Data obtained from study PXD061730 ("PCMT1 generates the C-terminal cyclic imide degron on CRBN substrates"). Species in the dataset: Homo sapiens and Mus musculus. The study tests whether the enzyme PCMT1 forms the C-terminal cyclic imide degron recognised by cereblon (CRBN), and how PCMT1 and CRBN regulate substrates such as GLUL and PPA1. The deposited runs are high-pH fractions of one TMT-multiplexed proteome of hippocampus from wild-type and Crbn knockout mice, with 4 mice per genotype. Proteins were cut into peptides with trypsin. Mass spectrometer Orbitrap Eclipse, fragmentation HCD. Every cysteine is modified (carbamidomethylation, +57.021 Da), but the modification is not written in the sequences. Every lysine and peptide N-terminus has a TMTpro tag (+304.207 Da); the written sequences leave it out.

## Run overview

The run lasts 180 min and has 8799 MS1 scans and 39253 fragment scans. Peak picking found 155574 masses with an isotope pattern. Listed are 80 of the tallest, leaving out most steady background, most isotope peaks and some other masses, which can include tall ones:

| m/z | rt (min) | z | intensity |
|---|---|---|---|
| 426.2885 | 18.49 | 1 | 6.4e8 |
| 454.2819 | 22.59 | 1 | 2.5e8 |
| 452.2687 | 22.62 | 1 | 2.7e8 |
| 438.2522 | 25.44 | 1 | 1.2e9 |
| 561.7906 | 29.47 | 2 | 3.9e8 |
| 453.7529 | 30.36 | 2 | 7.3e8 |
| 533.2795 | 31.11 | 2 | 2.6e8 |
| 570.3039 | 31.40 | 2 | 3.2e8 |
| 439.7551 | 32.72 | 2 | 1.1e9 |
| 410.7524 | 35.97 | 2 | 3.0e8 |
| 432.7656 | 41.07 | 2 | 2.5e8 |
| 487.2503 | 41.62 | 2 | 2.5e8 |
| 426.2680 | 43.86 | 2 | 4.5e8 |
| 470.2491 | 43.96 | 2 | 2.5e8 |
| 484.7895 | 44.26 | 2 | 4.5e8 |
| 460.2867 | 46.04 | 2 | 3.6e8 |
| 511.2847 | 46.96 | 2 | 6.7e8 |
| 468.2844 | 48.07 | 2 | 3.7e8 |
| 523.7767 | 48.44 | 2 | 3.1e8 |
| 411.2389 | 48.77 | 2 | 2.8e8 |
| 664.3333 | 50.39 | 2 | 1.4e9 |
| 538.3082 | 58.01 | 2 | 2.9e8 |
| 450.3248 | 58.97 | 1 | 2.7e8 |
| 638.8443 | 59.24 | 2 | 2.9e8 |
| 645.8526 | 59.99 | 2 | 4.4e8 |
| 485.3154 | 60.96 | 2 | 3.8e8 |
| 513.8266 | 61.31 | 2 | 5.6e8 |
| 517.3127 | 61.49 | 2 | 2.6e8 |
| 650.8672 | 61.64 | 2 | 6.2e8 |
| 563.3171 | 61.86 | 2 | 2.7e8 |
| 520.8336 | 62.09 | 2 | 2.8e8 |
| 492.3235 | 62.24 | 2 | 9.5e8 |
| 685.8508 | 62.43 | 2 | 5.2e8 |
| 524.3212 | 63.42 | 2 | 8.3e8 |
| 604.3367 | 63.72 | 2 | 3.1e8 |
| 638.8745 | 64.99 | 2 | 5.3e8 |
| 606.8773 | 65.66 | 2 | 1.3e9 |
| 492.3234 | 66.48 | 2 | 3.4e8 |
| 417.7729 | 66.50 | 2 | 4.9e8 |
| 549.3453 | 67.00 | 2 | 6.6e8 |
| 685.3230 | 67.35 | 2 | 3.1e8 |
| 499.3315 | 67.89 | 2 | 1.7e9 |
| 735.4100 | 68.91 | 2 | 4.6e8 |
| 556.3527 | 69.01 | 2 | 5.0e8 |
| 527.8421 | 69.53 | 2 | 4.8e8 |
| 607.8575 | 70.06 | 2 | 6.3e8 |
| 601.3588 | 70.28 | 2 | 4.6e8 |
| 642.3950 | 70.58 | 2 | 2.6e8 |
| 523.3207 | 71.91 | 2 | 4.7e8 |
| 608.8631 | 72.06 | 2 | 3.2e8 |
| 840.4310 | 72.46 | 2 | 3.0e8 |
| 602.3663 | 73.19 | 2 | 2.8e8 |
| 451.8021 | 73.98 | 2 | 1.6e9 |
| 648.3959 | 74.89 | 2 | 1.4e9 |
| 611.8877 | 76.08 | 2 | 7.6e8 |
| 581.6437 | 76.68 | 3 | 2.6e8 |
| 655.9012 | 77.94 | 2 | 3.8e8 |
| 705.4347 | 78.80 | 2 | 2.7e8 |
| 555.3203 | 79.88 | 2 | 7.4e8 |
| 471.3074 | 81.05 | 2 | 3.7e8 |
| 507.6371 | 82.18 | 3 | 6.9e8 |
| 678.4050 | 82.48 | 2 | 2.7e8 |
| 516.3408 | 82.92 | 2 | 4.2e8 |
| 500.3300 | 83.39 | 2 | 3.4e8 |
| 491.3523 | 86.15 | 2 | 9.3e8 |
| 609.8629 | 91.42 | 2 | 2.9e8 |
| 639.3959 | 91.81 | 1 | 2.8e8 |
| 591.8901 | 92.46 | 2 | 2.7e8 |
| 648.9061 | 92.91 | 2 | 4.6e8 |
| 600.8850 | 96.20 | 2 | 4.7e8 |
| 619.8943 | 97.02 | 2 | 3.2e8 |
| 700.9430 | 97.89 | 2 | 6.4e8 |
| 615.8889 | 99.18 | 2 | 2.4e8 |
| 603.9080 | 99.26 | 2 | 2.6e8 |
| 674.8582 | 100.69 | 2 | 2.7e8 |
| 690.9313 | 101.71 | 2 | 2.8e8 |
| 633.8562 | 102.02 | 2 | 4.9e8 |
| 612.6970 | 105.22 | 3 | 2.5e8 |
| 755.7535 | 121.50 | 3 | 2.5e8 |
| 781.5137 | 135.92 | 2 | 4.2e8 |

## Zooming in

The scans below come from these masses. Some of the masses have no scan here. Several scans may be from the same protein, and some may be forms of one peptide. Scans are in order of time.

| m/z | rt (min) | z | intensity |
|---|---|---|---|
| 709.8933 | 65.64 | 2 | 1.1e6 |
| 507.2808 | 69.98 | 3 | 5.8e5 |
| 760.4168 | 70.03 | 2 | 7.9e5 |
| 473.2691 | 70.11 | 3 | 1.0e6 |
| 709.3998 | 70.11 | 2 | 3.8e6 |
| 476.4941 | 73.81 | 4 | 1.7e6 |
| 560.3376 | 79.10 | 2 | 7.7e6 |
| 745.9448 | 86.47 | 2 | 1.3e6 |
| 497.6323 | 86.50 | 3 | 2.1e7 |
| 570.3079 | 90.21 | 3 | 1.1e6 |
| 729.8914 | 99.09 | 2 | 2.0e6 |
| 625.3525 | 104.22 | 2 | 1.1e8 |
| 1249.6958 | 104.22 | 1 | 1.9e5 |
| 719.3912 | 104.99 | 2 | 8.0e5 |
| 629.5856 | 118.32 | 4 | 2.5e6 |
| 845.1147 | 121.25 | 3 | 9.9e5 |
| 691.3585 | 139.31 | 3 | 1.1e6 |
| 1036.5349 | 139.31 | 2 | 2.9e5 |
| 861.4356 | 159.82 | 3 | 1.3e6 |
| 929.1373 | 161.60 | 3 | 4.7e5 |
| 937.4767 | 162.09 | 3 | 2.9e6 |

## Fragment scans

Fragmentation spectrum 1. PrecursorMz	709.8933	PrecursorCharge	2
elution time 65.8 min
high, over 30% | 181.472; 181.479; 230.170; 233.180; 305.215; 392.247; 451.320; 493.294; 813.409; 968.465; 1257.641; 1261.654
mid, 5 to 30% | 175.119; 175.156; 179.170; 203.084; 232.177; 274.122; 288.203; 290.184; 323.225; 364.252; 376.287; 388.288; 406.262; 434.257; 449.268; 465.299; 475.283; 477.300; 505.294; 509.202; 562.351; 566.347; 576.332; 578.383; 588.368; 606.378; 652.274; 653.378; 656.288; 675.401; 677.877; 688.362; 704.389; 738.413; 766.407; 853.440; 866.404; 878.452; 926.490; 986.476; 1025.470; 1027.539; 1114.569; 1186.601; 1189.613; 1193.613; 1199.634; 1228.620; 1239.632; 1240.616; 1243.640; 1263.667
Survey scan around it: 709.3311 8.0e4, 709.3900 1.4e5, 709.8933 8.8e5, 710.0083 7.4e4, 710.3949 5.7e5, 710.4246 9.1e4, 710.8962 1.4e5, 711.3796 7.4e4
What each peak is:
451.32 y_1
566.35 y_2
653.38 y_3
813.41 y_4
926.49 y_5
1027.54 y_6
392.25 b_1
493.29 b_2
606.38 b_3
766.41 b_4
853.44 b_5
968.47 b_6
475.28 b_2-H2O
588.37 b_3-H2O
364.25 a_1
465.30 a_2
578.38 a_3
738.41 a_4
305.22 intact tag
Top candidate: STICSDK (confident)
Protein: Sodium/potassium-transporting ATPase subunit alpha-3 (Atp1a3, Q6PIC6) (or a close relative)

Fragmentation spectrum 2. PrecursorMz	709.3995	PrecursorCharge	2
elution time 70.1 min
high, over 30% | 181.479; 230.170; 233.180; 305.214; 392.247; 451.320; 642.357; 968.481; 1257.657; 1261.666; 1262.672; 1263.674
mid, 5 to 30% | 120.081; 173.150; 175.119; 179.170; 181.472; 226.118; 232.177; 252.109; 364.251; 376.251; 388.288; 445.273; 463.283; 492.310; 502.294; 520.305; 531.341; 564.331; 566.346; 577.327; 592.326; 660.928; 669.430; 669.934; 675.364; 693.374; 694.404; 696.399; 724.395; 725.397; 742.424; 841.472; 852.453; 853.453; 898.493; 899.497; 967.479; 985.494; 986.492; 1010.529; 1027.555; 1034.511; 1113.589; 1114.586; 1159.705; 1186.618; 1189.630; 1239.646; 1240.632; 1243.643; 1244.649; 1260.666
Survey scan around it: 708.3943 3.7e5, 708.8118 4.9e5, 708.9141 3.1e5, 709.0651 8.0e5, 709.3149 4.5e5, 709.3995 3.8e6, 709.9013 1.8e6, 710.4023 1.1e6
What each peak is:
451.32 y_1
566.35 y_2
694.40 y_3
841.47 y_4
898.49 y_5
392.25 b_1
520.31 b_2
577.33 b_3
724.40 b_4
852.45 b_5
967.48 b_6
502.29 b_2-H2O
364.25 a_1
492.31 a_2
696.40 a_4
120.08 Imm-F
305.21 intact tag
Top candidate: SQGFQDK (confident)
Protein: Islet cell autoantigen 1 (Ica1, P97411)

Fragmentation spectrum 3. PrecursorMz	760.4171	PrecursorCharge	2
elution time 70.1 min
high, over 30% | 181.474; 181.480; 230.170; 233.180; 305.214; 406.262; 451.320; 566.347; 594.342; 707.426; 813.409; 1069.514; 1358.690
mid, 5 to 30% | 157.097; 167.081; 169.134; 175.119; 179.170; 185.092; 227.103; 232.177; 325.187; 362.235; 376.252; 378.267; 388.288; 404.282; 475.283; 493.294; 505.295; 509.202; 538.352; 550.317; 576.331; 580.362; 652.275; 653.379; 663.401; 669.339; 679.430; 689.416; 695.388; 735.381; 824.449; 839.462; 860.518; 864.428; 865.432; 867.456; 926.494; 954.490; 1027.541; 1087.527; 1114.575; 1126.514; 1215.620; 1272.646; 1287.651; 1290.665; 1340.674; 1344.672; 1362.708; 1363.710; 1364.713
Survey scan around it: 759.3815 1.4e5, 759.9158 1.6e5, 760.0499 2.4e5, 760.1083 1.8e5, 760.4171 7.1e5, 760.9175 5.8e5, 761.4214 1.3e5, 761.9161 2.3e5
Against scan 1, this peptide measures about 101.05 Da heavier. The peaks in common include that scan's y_1, y_2, y_3, y_4, y_5 and y_6. Shifted by that mass: scan 1's b_1 to 493.29 (b_2 here), b_2 to 594.34 (b_3 here), b_3 to 707.43 (b_4 here), b_4 to 867.46 (b_5 here), b_5 to 954.49 (b_6 here).
What each peak is:
451.32 y_1
566.35 y_2
653.38 y_3
813.41 y_4
926.49 y_5
1027.54 y_6
1114.58 y_7
406.26 b_1
493.29 b_2
594.34 b_3
707.43 b_4
867.46 b_5
954.49 b_6
1069.51 b_7
475.28 b_2-H2O
576.33 b_3-H2O
689.42 b_4-H2O
378.27 a_1
679.43 a_4
839.46 a_5
305.21 intact tag
Top candidate: TSTICSDK (confident)
Protein: Sodium/potassium-transporting ATPase subunit alpha-3 (Atp1a3, Q6PIC6) (or a close relative)

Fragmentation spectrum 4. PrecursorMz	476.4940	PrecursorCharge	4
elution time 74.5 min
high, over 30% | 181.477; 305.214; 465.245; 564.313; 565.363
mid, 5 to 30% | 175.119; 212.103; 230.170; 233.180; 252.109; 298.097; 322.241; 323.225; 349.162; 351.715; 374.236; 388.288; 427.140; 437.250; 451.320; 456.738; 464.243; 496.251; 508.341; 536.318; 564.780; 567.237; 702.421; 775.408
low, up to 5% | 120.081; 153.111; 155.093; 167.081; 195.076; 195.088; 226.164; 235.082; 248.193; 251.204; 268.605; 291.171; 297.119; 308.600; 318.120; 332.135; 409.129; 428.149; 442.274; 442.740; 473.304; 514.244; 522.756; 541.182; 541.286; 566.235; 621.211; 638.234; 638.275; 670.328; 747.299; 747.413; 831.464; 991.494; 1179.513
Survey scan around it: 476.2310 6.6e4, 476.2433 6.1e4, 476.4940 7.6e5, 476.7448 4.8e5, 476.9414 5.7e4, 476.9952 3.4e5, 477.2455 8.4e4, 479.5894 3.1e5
What each peak is:
451.32 y_1
226.16 y_1^2
508.34 y_2
565.36 y_3
702.42 y_4
351.72 y_4^2
831.46 y_5
991.49 y_6
496.25 y_6^2
564.78 y_7^2
670.33 y_9^2
465.25 b_1
564.31 b_2
775.41 b_4
456.74 b_5^2
437.25 a_1
536.32 a_2
747.41 a_4
195.09 internal-HG
212.10 internal-PN
252.11 internal-NH
298.10 internal-HC
349.16 internal-PNH
409.13 internal-HCE-H2O
427.14 internal-HCE
541.18 internal-NHCE
638.23 internal-PNHCE
305.21 intact tag
Top candidate: CVPNHCEHGGK (confident)
Protein: Contactin-associated protein-like 2 (Cntnap2, Q9CPW0)

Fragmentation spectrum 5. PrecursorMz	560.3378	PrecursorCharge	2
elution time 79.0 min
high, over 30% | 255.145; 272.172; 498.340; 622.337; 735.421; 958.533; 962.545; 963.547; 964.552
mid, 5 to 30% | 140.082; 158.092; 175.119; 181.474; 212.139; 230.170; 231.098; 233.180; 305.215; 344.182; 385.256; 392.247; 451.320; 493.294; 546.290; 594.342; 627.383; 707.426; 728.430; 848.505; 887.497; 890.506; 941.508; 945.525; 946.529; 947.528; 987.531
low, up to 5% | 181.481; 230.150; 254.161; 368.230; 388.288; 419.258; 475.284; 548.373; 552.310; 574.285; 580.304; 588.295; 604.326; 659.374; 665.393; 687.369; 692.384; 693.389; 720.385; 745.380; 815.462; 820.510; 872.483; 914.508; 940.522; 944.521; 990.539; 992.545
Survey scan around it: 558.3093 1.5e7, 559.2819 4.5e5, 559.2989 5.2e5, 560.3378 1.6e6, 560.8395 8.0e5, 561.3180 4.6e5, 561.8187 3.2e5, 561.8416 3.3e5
What each peak is:
175.12 y_1
272.17 y_2
385.26 y_3
498.34 y_4
627.38 y_5
728.43 y_6
392.25 b_1
493.29 b_2
622.34 b_3
735.42 b_4
848.51 b_5
158.09 y_1-NH3
254.16 y_2-H2O
255.15 y_2-NH3
368.23 y_3-NH3
475.28 b_2-H2O
604.33 b_3-H2O
594.34 a_3
707.43 a_4
820.51 a_5
231.10 internal-TE
344.18 internal-TEL
305.22 intact tag
Top candidate: STELIPR (confident)
Protein: Protein O-GlcNAcase (Oga, Q9EQQ9) (or a close relative)

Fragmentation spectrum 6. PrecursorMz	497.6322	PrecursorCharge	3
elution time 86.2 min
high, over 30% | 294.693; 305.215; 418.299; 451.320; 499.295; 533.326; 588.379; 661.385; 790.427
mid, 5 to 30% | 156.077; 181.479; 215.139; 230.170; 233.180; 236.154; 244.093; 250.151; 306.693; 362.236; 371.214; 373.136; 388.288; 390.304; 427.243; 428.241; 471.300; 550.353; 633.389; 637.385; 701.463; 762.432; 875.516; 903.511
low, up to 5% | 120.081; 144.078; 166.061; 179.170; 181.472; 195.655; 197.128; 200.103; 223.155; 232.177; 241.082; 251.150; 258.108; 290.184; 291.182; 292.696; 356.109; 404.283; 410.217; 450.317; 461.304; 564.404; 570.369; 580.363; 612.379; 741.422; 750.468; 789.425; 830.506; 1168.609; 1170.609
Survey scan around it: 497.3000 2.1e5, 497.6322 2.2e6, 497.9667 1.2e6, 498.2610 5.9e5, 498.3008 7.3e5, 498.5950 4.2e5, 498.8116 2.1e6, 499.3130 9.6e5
What each peak is:
451.32 y_1
588.38 y_2
294.69 y_2^2
701.46 y_3
830.51 y_4
418.30 b_1
533.33 b_2
661.39 b_3
790.43 b_4
903.51 b_5
570.37 y_2-H2O
390.30 a_1
633.39 a_3
762.43 a_4
875.52 a_5
223.16 internal-IH-CO
244.09 internal-DQ
251.15 internal-IH
258.11 internal-QE
373.14 internal-DQE
305.22 intact tag
Top candidate: IDQEIHK (confident)
Protein: Contactin-associated protein-like 2 (Cntnap2, Q9CPW0)

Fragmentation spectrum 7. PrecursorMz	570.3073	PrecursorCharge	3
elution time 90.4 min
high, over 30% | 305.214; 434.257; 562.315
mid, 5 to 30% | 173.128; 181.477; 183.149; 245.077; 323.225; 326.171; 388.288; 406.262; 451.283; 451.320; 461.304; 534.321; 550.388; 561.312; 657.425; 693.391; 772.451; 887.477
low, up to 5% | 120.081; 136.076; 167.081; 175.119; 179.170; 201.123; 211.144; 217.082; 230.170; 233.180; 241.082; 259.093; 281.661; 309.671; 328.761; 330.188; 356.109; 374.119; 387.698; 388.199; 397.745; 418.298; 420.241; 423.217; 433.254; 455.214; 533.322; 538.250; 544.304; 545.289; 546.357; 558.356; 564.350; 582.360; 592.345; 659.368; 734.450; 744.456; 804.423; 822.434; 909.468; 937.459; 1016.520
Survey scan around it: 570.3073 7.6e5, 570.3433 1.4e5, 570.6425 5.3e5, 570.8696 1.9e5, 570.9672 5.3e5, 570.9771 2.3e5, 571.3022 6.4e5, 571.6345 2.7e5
What each peak is:
451.32 y_1
582.36 y_2
693.39 y_3
822.43 y_4
937.46 y_5
434.26 b_1
562.32 b_2
659.37 b_3
772.45 b_4
887.48 b_5
1016.52 b_6
564.35 y_2-H2O
804.42 y_4-H2O
544.30 b_2-H2O
545.29 b_2-NH3
406.26 a_1
534.32 a_2
744.46 a_4
183.15 internal-PL-CO
211.14 internal-PL
217.08 internal-DE-CO
241.08 internal-EE(-18.01)
245.08 internal-DE
326.17 internal-PLD
356.11 internal-DEE(-18.01)
455.21 internal-PLDE
305.21 intact tag
Top candidate: EQPLDEE(-18.01)MK (probable)
Protein: Sodium/potassium-transporting ATPase subunit alpha-3 (Atp1a3, Q6PIC6)

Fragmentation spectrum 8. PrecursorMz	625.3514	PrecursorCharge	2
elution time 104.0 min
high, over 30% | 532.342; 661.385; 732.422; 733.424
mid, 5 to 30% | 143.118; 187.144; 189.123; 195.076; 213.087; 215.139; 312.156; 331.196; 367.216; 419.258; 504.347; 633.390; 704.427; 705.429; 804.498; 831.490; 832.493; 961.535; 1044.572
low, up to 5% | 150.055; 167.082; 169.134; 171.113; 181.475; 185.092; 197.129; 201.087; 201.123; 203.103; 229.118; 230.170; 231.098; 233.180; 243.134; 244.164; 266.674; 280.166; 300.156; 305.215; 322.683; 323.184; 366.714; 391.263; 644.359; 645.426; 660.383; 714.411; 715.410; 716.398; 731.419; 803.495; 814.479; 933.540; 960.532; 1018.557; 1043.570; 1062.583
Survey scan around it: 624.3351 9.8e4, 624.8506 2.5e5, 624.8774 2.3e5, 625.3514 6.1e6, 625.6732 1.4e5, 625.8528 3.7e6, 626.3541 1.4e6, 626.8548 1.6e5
What each peak is:
189.12 y_2
419.26 b_1
532.34 b_2
661.39 b_3
732.42 b_4
831.49 b_5
960.53 b_6
171.11 y_2-H2O
644.36 b_3-NH3
714.41 b_4-H2O
1043.57 b_7-H2O
391.26 a_1
504.35 a_2
633.39 a_3
704.43 a_4
803.50 a_5
187.14 internal-TL-CO
197.13 internal-TL-H2O
201.09 internal-EA
201.12 internal-VE-CO
203.10 internal-ET-CO
213.09 internal-ET-H2O
215.14 internal-TL
229.12 internal-VE
231.10 internal-ET
243.13 internal-LE
300.16 internal-EAV
305.22 intact tag
Top candidate: NLEAVETLG (confident)
Protein: Sodium/potassium-transporting ATPase subunit alpha-3 (Atp1a3, Q6PIC6) (or a close relative)

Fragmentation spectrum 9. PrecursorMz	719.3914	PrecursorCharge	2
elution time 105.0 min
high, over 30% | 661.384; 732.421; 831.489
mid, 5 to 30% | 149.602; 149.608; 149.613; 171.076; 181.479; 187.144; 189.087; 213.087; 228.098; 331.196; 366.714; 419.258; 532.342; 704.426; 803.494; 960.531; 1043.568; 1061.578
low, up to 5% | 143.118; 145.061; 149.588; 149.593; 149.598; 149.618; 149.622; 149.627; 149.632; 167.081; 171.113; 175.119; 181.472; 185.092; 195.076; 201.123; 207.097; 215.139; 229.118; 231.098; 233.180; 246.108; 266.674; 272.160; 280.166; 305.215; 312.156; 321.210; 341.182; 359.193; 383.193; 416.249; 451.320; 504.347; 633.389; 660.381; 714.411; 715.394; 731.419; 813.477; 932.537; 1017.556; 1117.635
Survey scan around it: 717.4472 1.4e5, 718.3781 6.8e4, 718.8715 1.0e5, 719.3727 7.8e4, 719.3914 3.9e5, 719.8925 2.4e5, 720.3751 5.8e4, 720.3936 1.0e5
Compared with scan 8, this peptide measures about 188.08 Da heavier. Shared peaks include that scan's b_1, b_2, b_3, b_4, b_5 and b_6.
What each peak is:
207.10 y_2
419.26 b_1
532.34 b_2
661.38 b_3
732.42 b_4
831.49 b_5
960.53 b_6
1061.58 b_7
189.09 y_2-H2O
246.11 y_3-H2O
359.19 y_4-H2O
714.41 b_4-H2O
715.39 b_4-NH3
813.48 b_5-H2O
1043.57 b_7-H2O
504.35 a_2
633.39 a_3
704.43 a_4
803.49 a_5
932.54 a_6
143.12 internal-AV-CO
145.06 internal-GS
171.11 internal-AV
187.14 internal-TL-CO
201.12 internal-VE-CO
213.09 internal-ET-H2O
215.14 internal-TL
229.12 internal-VE
231.10 internal-ET
272.16 internal-TLG
305.22 intact tag
Top candidate: NLEAVETLGST (confident)
Protein: Sodium/potassium-transporting ATPase subunit alpha-3 (Atp1a3, Q6PIC6) (or a close relative)

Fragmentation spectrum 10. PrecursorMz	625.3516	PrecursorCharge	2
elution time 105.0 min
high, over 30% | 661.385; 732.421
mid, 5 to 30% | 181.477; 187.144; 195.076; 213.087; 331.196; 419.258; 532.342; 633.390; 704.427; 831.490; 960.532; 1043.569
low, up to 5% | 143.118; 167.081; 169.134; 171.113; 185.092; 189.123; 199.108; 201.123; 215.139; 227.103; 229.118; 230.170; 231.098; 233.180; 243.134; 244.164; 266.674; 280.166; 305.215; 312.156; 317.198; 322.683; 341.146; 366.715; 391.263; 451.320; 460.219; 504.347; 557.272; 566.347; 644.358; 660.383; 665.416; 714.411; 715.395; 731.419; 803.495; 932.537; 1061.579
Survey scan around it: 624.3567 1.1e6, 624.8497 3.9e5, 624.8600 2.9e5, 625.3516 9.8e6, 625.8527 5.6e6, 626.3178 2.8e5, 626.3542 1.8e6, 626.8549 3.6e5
Same precursor as scan 8. The peaks in common include scan 8's b_1, b_2, b_3, b_4, b_5, b_6 and y_2.
What each peak is:
189.12 y_2
419.26 b_1
532.34 b_2
661.39 b_3
732.42 b_4
831.49 b_5
960.53 b_6
1061.58 b_7
171.11 y_2-H2O
644.36 b_3-NH3
714.41 b_4-H2O
715.40 b_4-NH3
1043.57 b_7-H2O
391.26 a_1
504.35 a_2
633.39 a_3
704.43 a_4
803.50 a_5
932.54 a_6
187.14 internal-TL-CO
201.12 internal-VE-CO
213.09 internal-ET-H2O
215.14 internal-TL
229.12 internal-VE
231.10 internal-ET
243.13 internal-LE
305.22 intact tag
Top candidate: NLEAVETLG (confident)
Protein: Sodium/potassium-transporting ATPase subunit alpha-3 (Atp1a3, Q6PIC6) (or a close relative)

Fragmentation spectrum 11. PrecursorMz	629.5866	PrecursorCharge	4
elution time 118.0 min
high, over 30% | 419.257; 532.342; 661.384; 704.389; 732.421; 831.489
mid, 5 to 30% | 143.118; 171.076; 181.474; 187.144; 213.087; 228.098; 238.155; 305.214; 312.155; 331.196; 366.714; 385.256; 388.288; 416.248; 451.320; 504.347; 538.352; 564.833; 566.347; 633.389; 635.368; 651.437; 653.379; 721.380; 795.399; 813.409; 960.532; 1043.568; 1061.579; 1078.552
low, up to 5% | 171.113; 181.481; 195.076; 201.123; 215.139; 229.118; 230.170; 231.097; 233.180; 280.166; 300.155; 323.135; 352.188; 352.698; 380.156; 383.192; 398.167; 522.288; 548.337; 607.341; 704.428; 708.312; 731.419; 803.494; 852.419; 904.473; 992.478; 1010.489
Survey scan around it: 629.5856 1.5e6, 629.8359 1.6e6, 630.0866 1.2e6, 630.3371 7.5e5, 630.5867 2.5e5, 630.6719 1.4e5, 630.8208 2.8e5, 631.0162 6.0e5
What each peak is:
451.32 y_1
566.35 y_2
653.38 y_3
813.41 y_4
419.26 b_1
532.34 b_2
661.38 b_3
732.42 b_4
831.49 b_5
960.53 b_6
1061.58 b_7
548.34 y_2-H2O
635.37 y_3-H2O
795.40 y_4-H2O
1078.55 y_7-H2O
1043.57 b_7-H2O
504.35 a_2
633.39 a_3
704.43 a_4
803.49 a_5
143.12 internal-AV-CO
171.08 internal-TS(-18.01)
171.11 internal-AV
187.14 internal-TL-CO
201.12 internal-VE-CO
213.09 internal-ET-H2O
215.14 internal-TL
229.12 internal-VE
231.10 internal-ET
300.16 internal-EAV
305.21 intact tag
Top candidate: NLEAVETLGSTS(-18.01)TICSDK (unlikely); else NLEAVET(-18.01)LGSTSTICSDK (unlikely); else NLEAVETLGSTST(-18.01)ICSDK (unlikely); else NLEAVETLGS(-18.01)TSTICSDK (unlikely)
Protein: Sodium/potassium-transporting ATPase subunit alpha-3 (Atp1a3, Q6PIC6) (or a close relative), if the peptide is right

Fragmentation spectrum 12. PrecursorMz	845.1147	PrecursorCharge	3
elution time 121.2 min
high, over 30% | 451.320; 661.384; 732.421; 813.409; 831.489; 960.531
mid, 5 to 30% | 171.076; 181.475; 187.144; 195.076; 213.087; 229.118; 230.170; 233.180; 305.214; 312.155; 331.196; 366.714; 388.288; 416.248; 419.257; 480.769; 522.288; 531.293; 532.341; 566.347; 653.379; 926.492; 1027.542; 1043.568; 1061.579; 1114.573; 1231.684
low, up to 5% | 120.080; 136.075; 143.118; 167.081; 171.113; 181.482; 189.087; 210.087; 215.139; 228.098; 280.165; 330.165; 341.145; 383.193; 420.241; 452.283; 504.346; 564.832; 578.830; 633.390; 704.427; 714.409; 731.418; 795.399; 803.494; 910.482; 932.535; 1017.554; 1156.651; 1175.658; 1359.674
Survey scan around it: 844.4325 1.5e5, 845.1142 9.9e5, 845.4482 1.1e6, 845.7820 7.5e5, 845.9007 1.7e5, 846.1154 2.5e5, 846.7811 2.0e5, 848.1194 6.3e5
Against scan 3, this peptide measures about 1013.50 Da heavier. Recurring here: scan 3's y_1, y_2, y_3, y_4, y_5, y_6 and y_7.
What each peak is:
451.32 y_1
566.35 y_2
653.38 y_3
813.41 y_4
926.49 y_5
1027.54 y_6
1114.57 y_7
1359.67 y_10
419.26 b_1
532.34 b_2
661.38 b_3
732.42 b_4
831.49 b_5
960.53 b_6
1061.58 b_7
1231.68 b_9
795.40 y_4-H2O
714.41 b_4-H2O
1043.57 b_7-H2O
1156.65 b_8-H2O
504.35 a_2
633.39 a_3
704.43 a_4
803.49 a_5
932.54 a_6
143.12 internal-AV-CO
171.08 internal-ST-H2O
171.11 internal-AV
187.14 internal-TL-CO
189.09 internal-ST
215.14 internal-TL
229.12 internal-VE
312.16 internal-VET-H2O
330.17 internal-VET
305.21 intact tag
Top candidate: NLEAVETLGSTSTICSDK (confident)
Protein: Sodium/potassium-transporting ATPase subunit alpha-3 (Atp1a3, Q6PIC6) (or a close relative)

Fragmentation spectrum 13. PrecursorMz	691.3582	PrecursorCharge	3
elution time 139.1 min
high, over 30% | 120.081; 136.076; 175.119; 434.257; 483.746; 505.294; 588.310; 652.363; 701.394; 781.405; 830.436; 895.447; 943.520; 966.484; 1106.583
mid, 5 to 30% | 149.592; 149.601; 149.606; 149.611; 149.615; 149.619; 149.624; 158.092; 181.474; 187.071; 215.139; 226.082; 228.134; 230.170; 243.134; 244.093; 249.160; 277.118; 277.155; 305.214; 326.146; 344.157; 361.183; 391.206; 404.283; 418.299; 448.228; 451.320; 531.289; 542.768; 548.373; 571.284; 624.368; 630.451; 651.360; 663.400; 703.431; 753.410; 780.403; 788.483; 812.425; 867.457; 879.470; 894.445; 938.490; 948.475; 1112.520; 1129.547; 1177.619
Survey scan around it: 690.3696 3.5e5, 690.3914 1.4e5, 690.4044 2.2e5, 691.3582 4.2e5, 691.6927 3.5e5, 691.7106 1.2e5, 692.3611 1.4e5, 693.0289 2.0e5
What each peak is:
175.12 y_1
361.18 y_3
531.29 y_5
588.31 y_6
701.39 y_7
830.44 y_8
943.52 y_9
1106.58 y_10
1177.62 y_11
434.26 b_1
505.29 b_2
652.36 b_3
781.41 b_4
895.45 b_5
966.48 b_6
1129.55 b_7
158.09 y_1-NH3
344.16 y_3-NH3
571.28 y_6-NH3
812.43 y_8-H2O
948.48 b_6-H2O
1112.52 b_7-NH3
624.37 a_3
753.41 a_4
867.46 a_5
938.49 a_6
187.07 internal-GE
215.14 internal-LE-CO
228.13 internal-LGG
243.13 internal-LE
244.09 internal-Q(+0.98)N
249.16 internal-YL-CO
277.12 internal-FQ(+0.98)
277.16 internal-YL
120.08 Imm-F
136.08 Imm-Y
305.21 intact tag
Top candidate: EAFQ(+0.98)NAYLELGGLGER (confident)
Protein: Sodium/potassium-transporting ATPase subunit alpha-3 (Atp1a3, Q6PIC6) (or a close relative)

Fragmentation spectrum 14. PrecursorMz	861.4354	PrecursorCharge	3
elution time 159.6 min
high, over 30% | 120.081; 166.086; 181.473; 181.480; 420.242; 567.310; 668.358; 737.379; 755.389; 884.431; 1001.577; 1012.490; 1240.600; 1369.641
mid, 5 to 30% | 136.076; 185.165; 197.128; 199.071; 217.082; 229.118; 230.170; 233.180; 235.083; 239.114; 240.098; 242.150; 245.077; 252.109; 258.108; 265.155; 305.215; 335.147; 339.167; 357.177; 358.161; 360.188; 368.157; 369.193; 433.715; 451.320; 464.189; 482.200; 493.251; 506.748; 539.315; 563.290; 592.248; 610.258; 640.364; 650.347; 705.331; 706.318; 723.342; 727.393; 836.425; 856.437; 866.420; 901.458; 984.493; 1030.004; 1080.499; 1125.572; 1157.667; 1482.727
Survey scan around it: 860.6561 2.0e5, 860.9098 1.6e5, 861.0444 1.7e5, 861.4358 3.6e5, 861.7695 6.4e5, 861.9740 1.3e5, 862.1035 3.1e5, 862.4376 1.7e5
What each peak is:
166.09 y_1
265.16 y_2
420.24 b_1
567.31 b_2
668.36 b_3
755.39 b_4
884.43 b_5
1012.49 b_6
1125.57 b_7
1240.60 b_8
1369.64 b_9
1482.73 b_10
650.35 b_3-H2O
737.38 b_4-H2O
866.42 b_5-H2O
1030.00 b_15-NH3^2
539.32 a_2
640.36 a_3
727.39 a_4
856.44 a_5
984.49 a_6
199.07 internal-SE-H2O
217.08 internal-SE
229.12 internal-ID
239.11 internal-HT
240.10 internal-EQ-H2O
242.15 internal-QI
245.08 internal-DE
252.11 internal-NH
258.11 internal-EQ
357.18 internal-QID
358.16 internal-IDE
368.16 internal-HTE
482.20 internal-NHTE
493.25 internal-LQNH
120.08 Imm-F
305.22 intact tag
Top candidate: DFTSEQIDEILQNHTEIVF (confident)
Protein: Sodium/potassium-transporting ATPase subunit alpha-3 (Atp1a3, Q6PIC6)

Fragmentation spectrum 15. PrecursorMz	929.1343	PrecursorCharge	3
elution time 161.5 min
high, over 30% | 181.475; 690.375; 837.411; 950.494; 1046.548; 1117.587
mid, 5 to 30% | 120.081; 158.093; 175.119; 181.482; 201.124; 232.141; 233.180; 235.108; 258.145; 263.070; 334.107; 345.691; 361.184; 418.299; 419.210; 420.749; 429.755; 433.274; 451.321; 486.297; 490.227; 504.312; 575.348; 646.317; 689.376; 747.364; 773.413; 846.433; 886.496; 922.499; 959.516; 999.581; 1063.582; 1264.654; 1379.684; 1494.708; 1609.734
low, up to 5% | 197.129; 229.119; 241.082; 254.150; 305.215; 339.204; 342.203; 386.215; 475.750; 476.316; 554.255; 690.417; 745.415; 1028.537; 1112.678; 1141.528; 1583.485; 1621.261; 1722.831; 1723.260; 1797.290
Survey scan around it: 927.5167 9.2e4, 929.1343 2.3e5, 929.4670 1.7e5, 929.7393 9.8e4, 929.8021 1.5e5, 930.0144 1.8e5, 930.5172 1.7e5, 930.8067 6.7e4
What each peak is:
175.12 y_1
232.14 y_2
361.18 y_3
490.23 y_4
646.32 y_6
747.36 y_7
846.43 y_8
959.52 y_9
1046.55 y_10
1117.59 y_11
1264.65 y_12
1379.68 y_13
1494.71 y_14
1609.73 y_15
1722.83 y_16
433.27 b_1
504.31 b_2
575.35 b_3
690.38 b_4
837.41 b_5
950.49 b_6
1063.58 b_7
158.09 y_1-NH3
1028.54 y_10-H2O
486.30 b_2-H2O
773.41 b_5-CH4SO
886.50 b_6-CH4SO
999.58 b_7-CH4SO
476.32 a_2
922.50 a_6
201.12 internal-SI
229.12 internal-LD
258.15 internal-VTG
263.07 internal-DM(+15.99)
334.11 internal-ADM(+15.99)
342.20 internal-LLD
120.08 Imm-F
305.22 intact tag
Top candidate: QAADM(+15.99)ILLDDN(+0.98)FASIVTGVEEGR (confident)
Protein: Sodium/potassium-transporting ATPase subunit alpha-3 (Atp1a3, Q6PIC6) (or a close relative)

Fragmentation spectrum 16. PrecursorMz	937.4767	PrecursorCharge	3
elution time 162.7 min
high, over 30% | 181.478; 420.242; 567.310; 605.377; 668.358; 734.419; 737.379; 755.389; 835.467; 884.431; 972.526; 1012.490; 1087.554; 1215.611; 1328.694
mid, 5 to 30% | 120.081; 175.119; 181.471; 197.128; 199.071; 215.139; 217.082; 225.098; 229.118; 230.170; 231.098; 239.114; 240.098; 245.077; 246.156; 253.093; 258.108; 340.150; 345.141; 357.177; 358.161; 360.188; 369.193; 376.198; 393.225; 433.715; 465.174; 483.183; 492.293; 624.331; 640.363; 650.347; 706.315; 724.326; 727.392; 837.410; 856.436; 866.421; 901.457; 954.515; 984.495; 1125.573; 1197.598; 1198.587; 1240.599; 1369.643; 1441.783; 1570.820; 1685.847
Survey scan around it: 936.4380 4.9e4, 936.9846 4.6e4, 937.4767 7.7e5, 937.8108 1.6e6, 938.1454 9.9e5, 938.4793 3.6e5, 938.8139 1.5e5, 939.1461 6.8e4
Relative to scan 14, this peptide measures about 228.12 Da heavier. The peaks in common include that scan's b_2, b_3, b_4, b_5, b_6, b_7, b_8 and b_9.
What each peak is:
175.12 y_1
246.16 y_2
393.23 y_3
492.29 y_4
605.38 y_5
734.42 y_6
835.47 y_7
972.53 y_8
1087.55 y_9
1215.61 y_10
1328.69 y_11
1441.78 y_12
1570.82 y_13
1685.85 y_14
420.24 b_1
567.31 b_2
668.36 b_3
755.39 b_4
884.43 b_5
1012.49 b_6
1125.57 b_7
1240.60 b_8
1369.64 b_9
376.20 y_3-NH3
954.52 y_8-H2O
1197.60 y_10-H2O
1198.59 y_10-NH3
650.35 b_3-H2O
737.38 b_4-H2O
866.42 b_5-H2O
640.36 a_3
727.39 a_4
856.44 a_5
984.50 a_6
199.07 internal-SE-H2O
217.08 internal-SE
225.10 internal-N(+0.98)H-CO
229.12 internal-ID
231.10 internal-TE
239.11 internal-HT
240.10 internal-EQ-H2O
245.08 internal-DE
253.09 internal-N(+0.98)H
258.11 internal-EQ
340.15 internal-IDE-H2O
345.14 internal-SEQ
357.18 internal-QID
358.16 internal-IDE
483.18 internal-N(+0.98)HTE
120.08 Imm-F
Top candidate: DFTSEQIDEILQN(+0.98)HTEIVFAR (confident)
Protein: Sodium/potassium-transporting ATPase subunit alpha-3 (Atp1a3, Q6PIC6)

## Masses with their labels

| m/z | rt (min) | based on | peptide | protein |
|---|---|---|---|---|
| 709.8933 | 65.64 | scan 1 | STICSDK | Atp1a3 (or a close relative) |
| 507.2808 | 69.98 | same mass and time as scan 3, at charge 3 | TSTICSDK | Atp1a3 (or a close relative) |
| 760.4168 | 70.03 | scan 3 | TSTICSDK | Atp1a3 (or a close relative) |
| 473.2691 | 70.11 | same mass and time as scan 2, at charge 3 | SQGFQDK | Ica1 |
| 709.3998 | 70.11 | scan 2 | SQGFQDK | Ica1 |
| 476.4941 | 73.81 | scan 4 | CVPNHCEHGGK | Cntnap2 |
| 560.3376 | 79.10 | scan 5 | STELIPR | Oga (or a close relative) |
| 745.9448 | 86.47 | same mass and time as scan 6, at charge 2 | IDQEIHK | Cntnap2 |
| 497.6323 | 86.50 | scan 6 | IDQEIHK | Cntnap2 |
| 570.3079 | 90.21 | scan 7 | EQPLDEE(-18.01)MK | Atp1a3 |
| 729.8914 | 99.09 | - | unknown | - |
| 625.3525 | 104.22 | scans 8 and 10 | NLEAVETLG | Atp1a3 (or a close relative) |
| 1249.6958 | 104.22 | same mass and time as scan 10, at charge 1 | NLEAVETLG | Atp1a3 (or a close relative) |
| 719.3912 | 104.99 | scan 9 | NLEAVETLGST | Atp1a3 (or a close relative) |
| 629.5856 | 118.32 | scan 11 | NLEAVETLGSTS(-18.01)TICSDK (only a guess) | Atp1a3 (or a close relative), if the peptide is right |
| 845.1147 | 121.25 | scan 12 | NLEAVETLGSTSTICSDK | Atp1a3 (or a close relative) |
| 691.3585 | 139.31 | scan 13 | EAFQ(+0.98)NAYLELGGLGER | Atp1a3 (or a close relative) |
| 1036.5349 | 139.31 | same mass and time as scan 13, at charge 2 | EAFQ(+0.98)NAYLELGGLGER | Atp1a3 (or a close relative) |
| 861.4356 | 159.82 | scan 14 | DFTSEQIDEILQNHTEIVF | Atp1a3 |
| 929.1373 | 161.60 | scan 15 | QAADM(+15.99)ILLDDN(+0.98)FASIVTGVEEGR | Atp1a3 (or a close relative) |
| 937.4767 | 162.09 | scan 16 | DFTSEQIDEILQN(+0.98)HTEIVFAR | Atp1a3 |

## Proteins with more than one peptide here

- Scans 1, 3, 7, 8, 9, 10, 12, 13, 14, 15 and 16: 10 peptides of Sodium/potassium-transporting ATPase subunit alpha-3 (Atp1a3, Q6PIC6). These scans cover residues 350-367, 517-541, 662-682 and 734-756 of its 1013 residues. 7 of the peptides could also come from a close relative. Scan 11 may belong here too.
- Scans 4 and 6: 2 peptides of Contactin-associated protein-like 2 (Cntnap2, Q9CPW0). These scans cover residues 558-568 and 1164-1170 of its 1332 residues.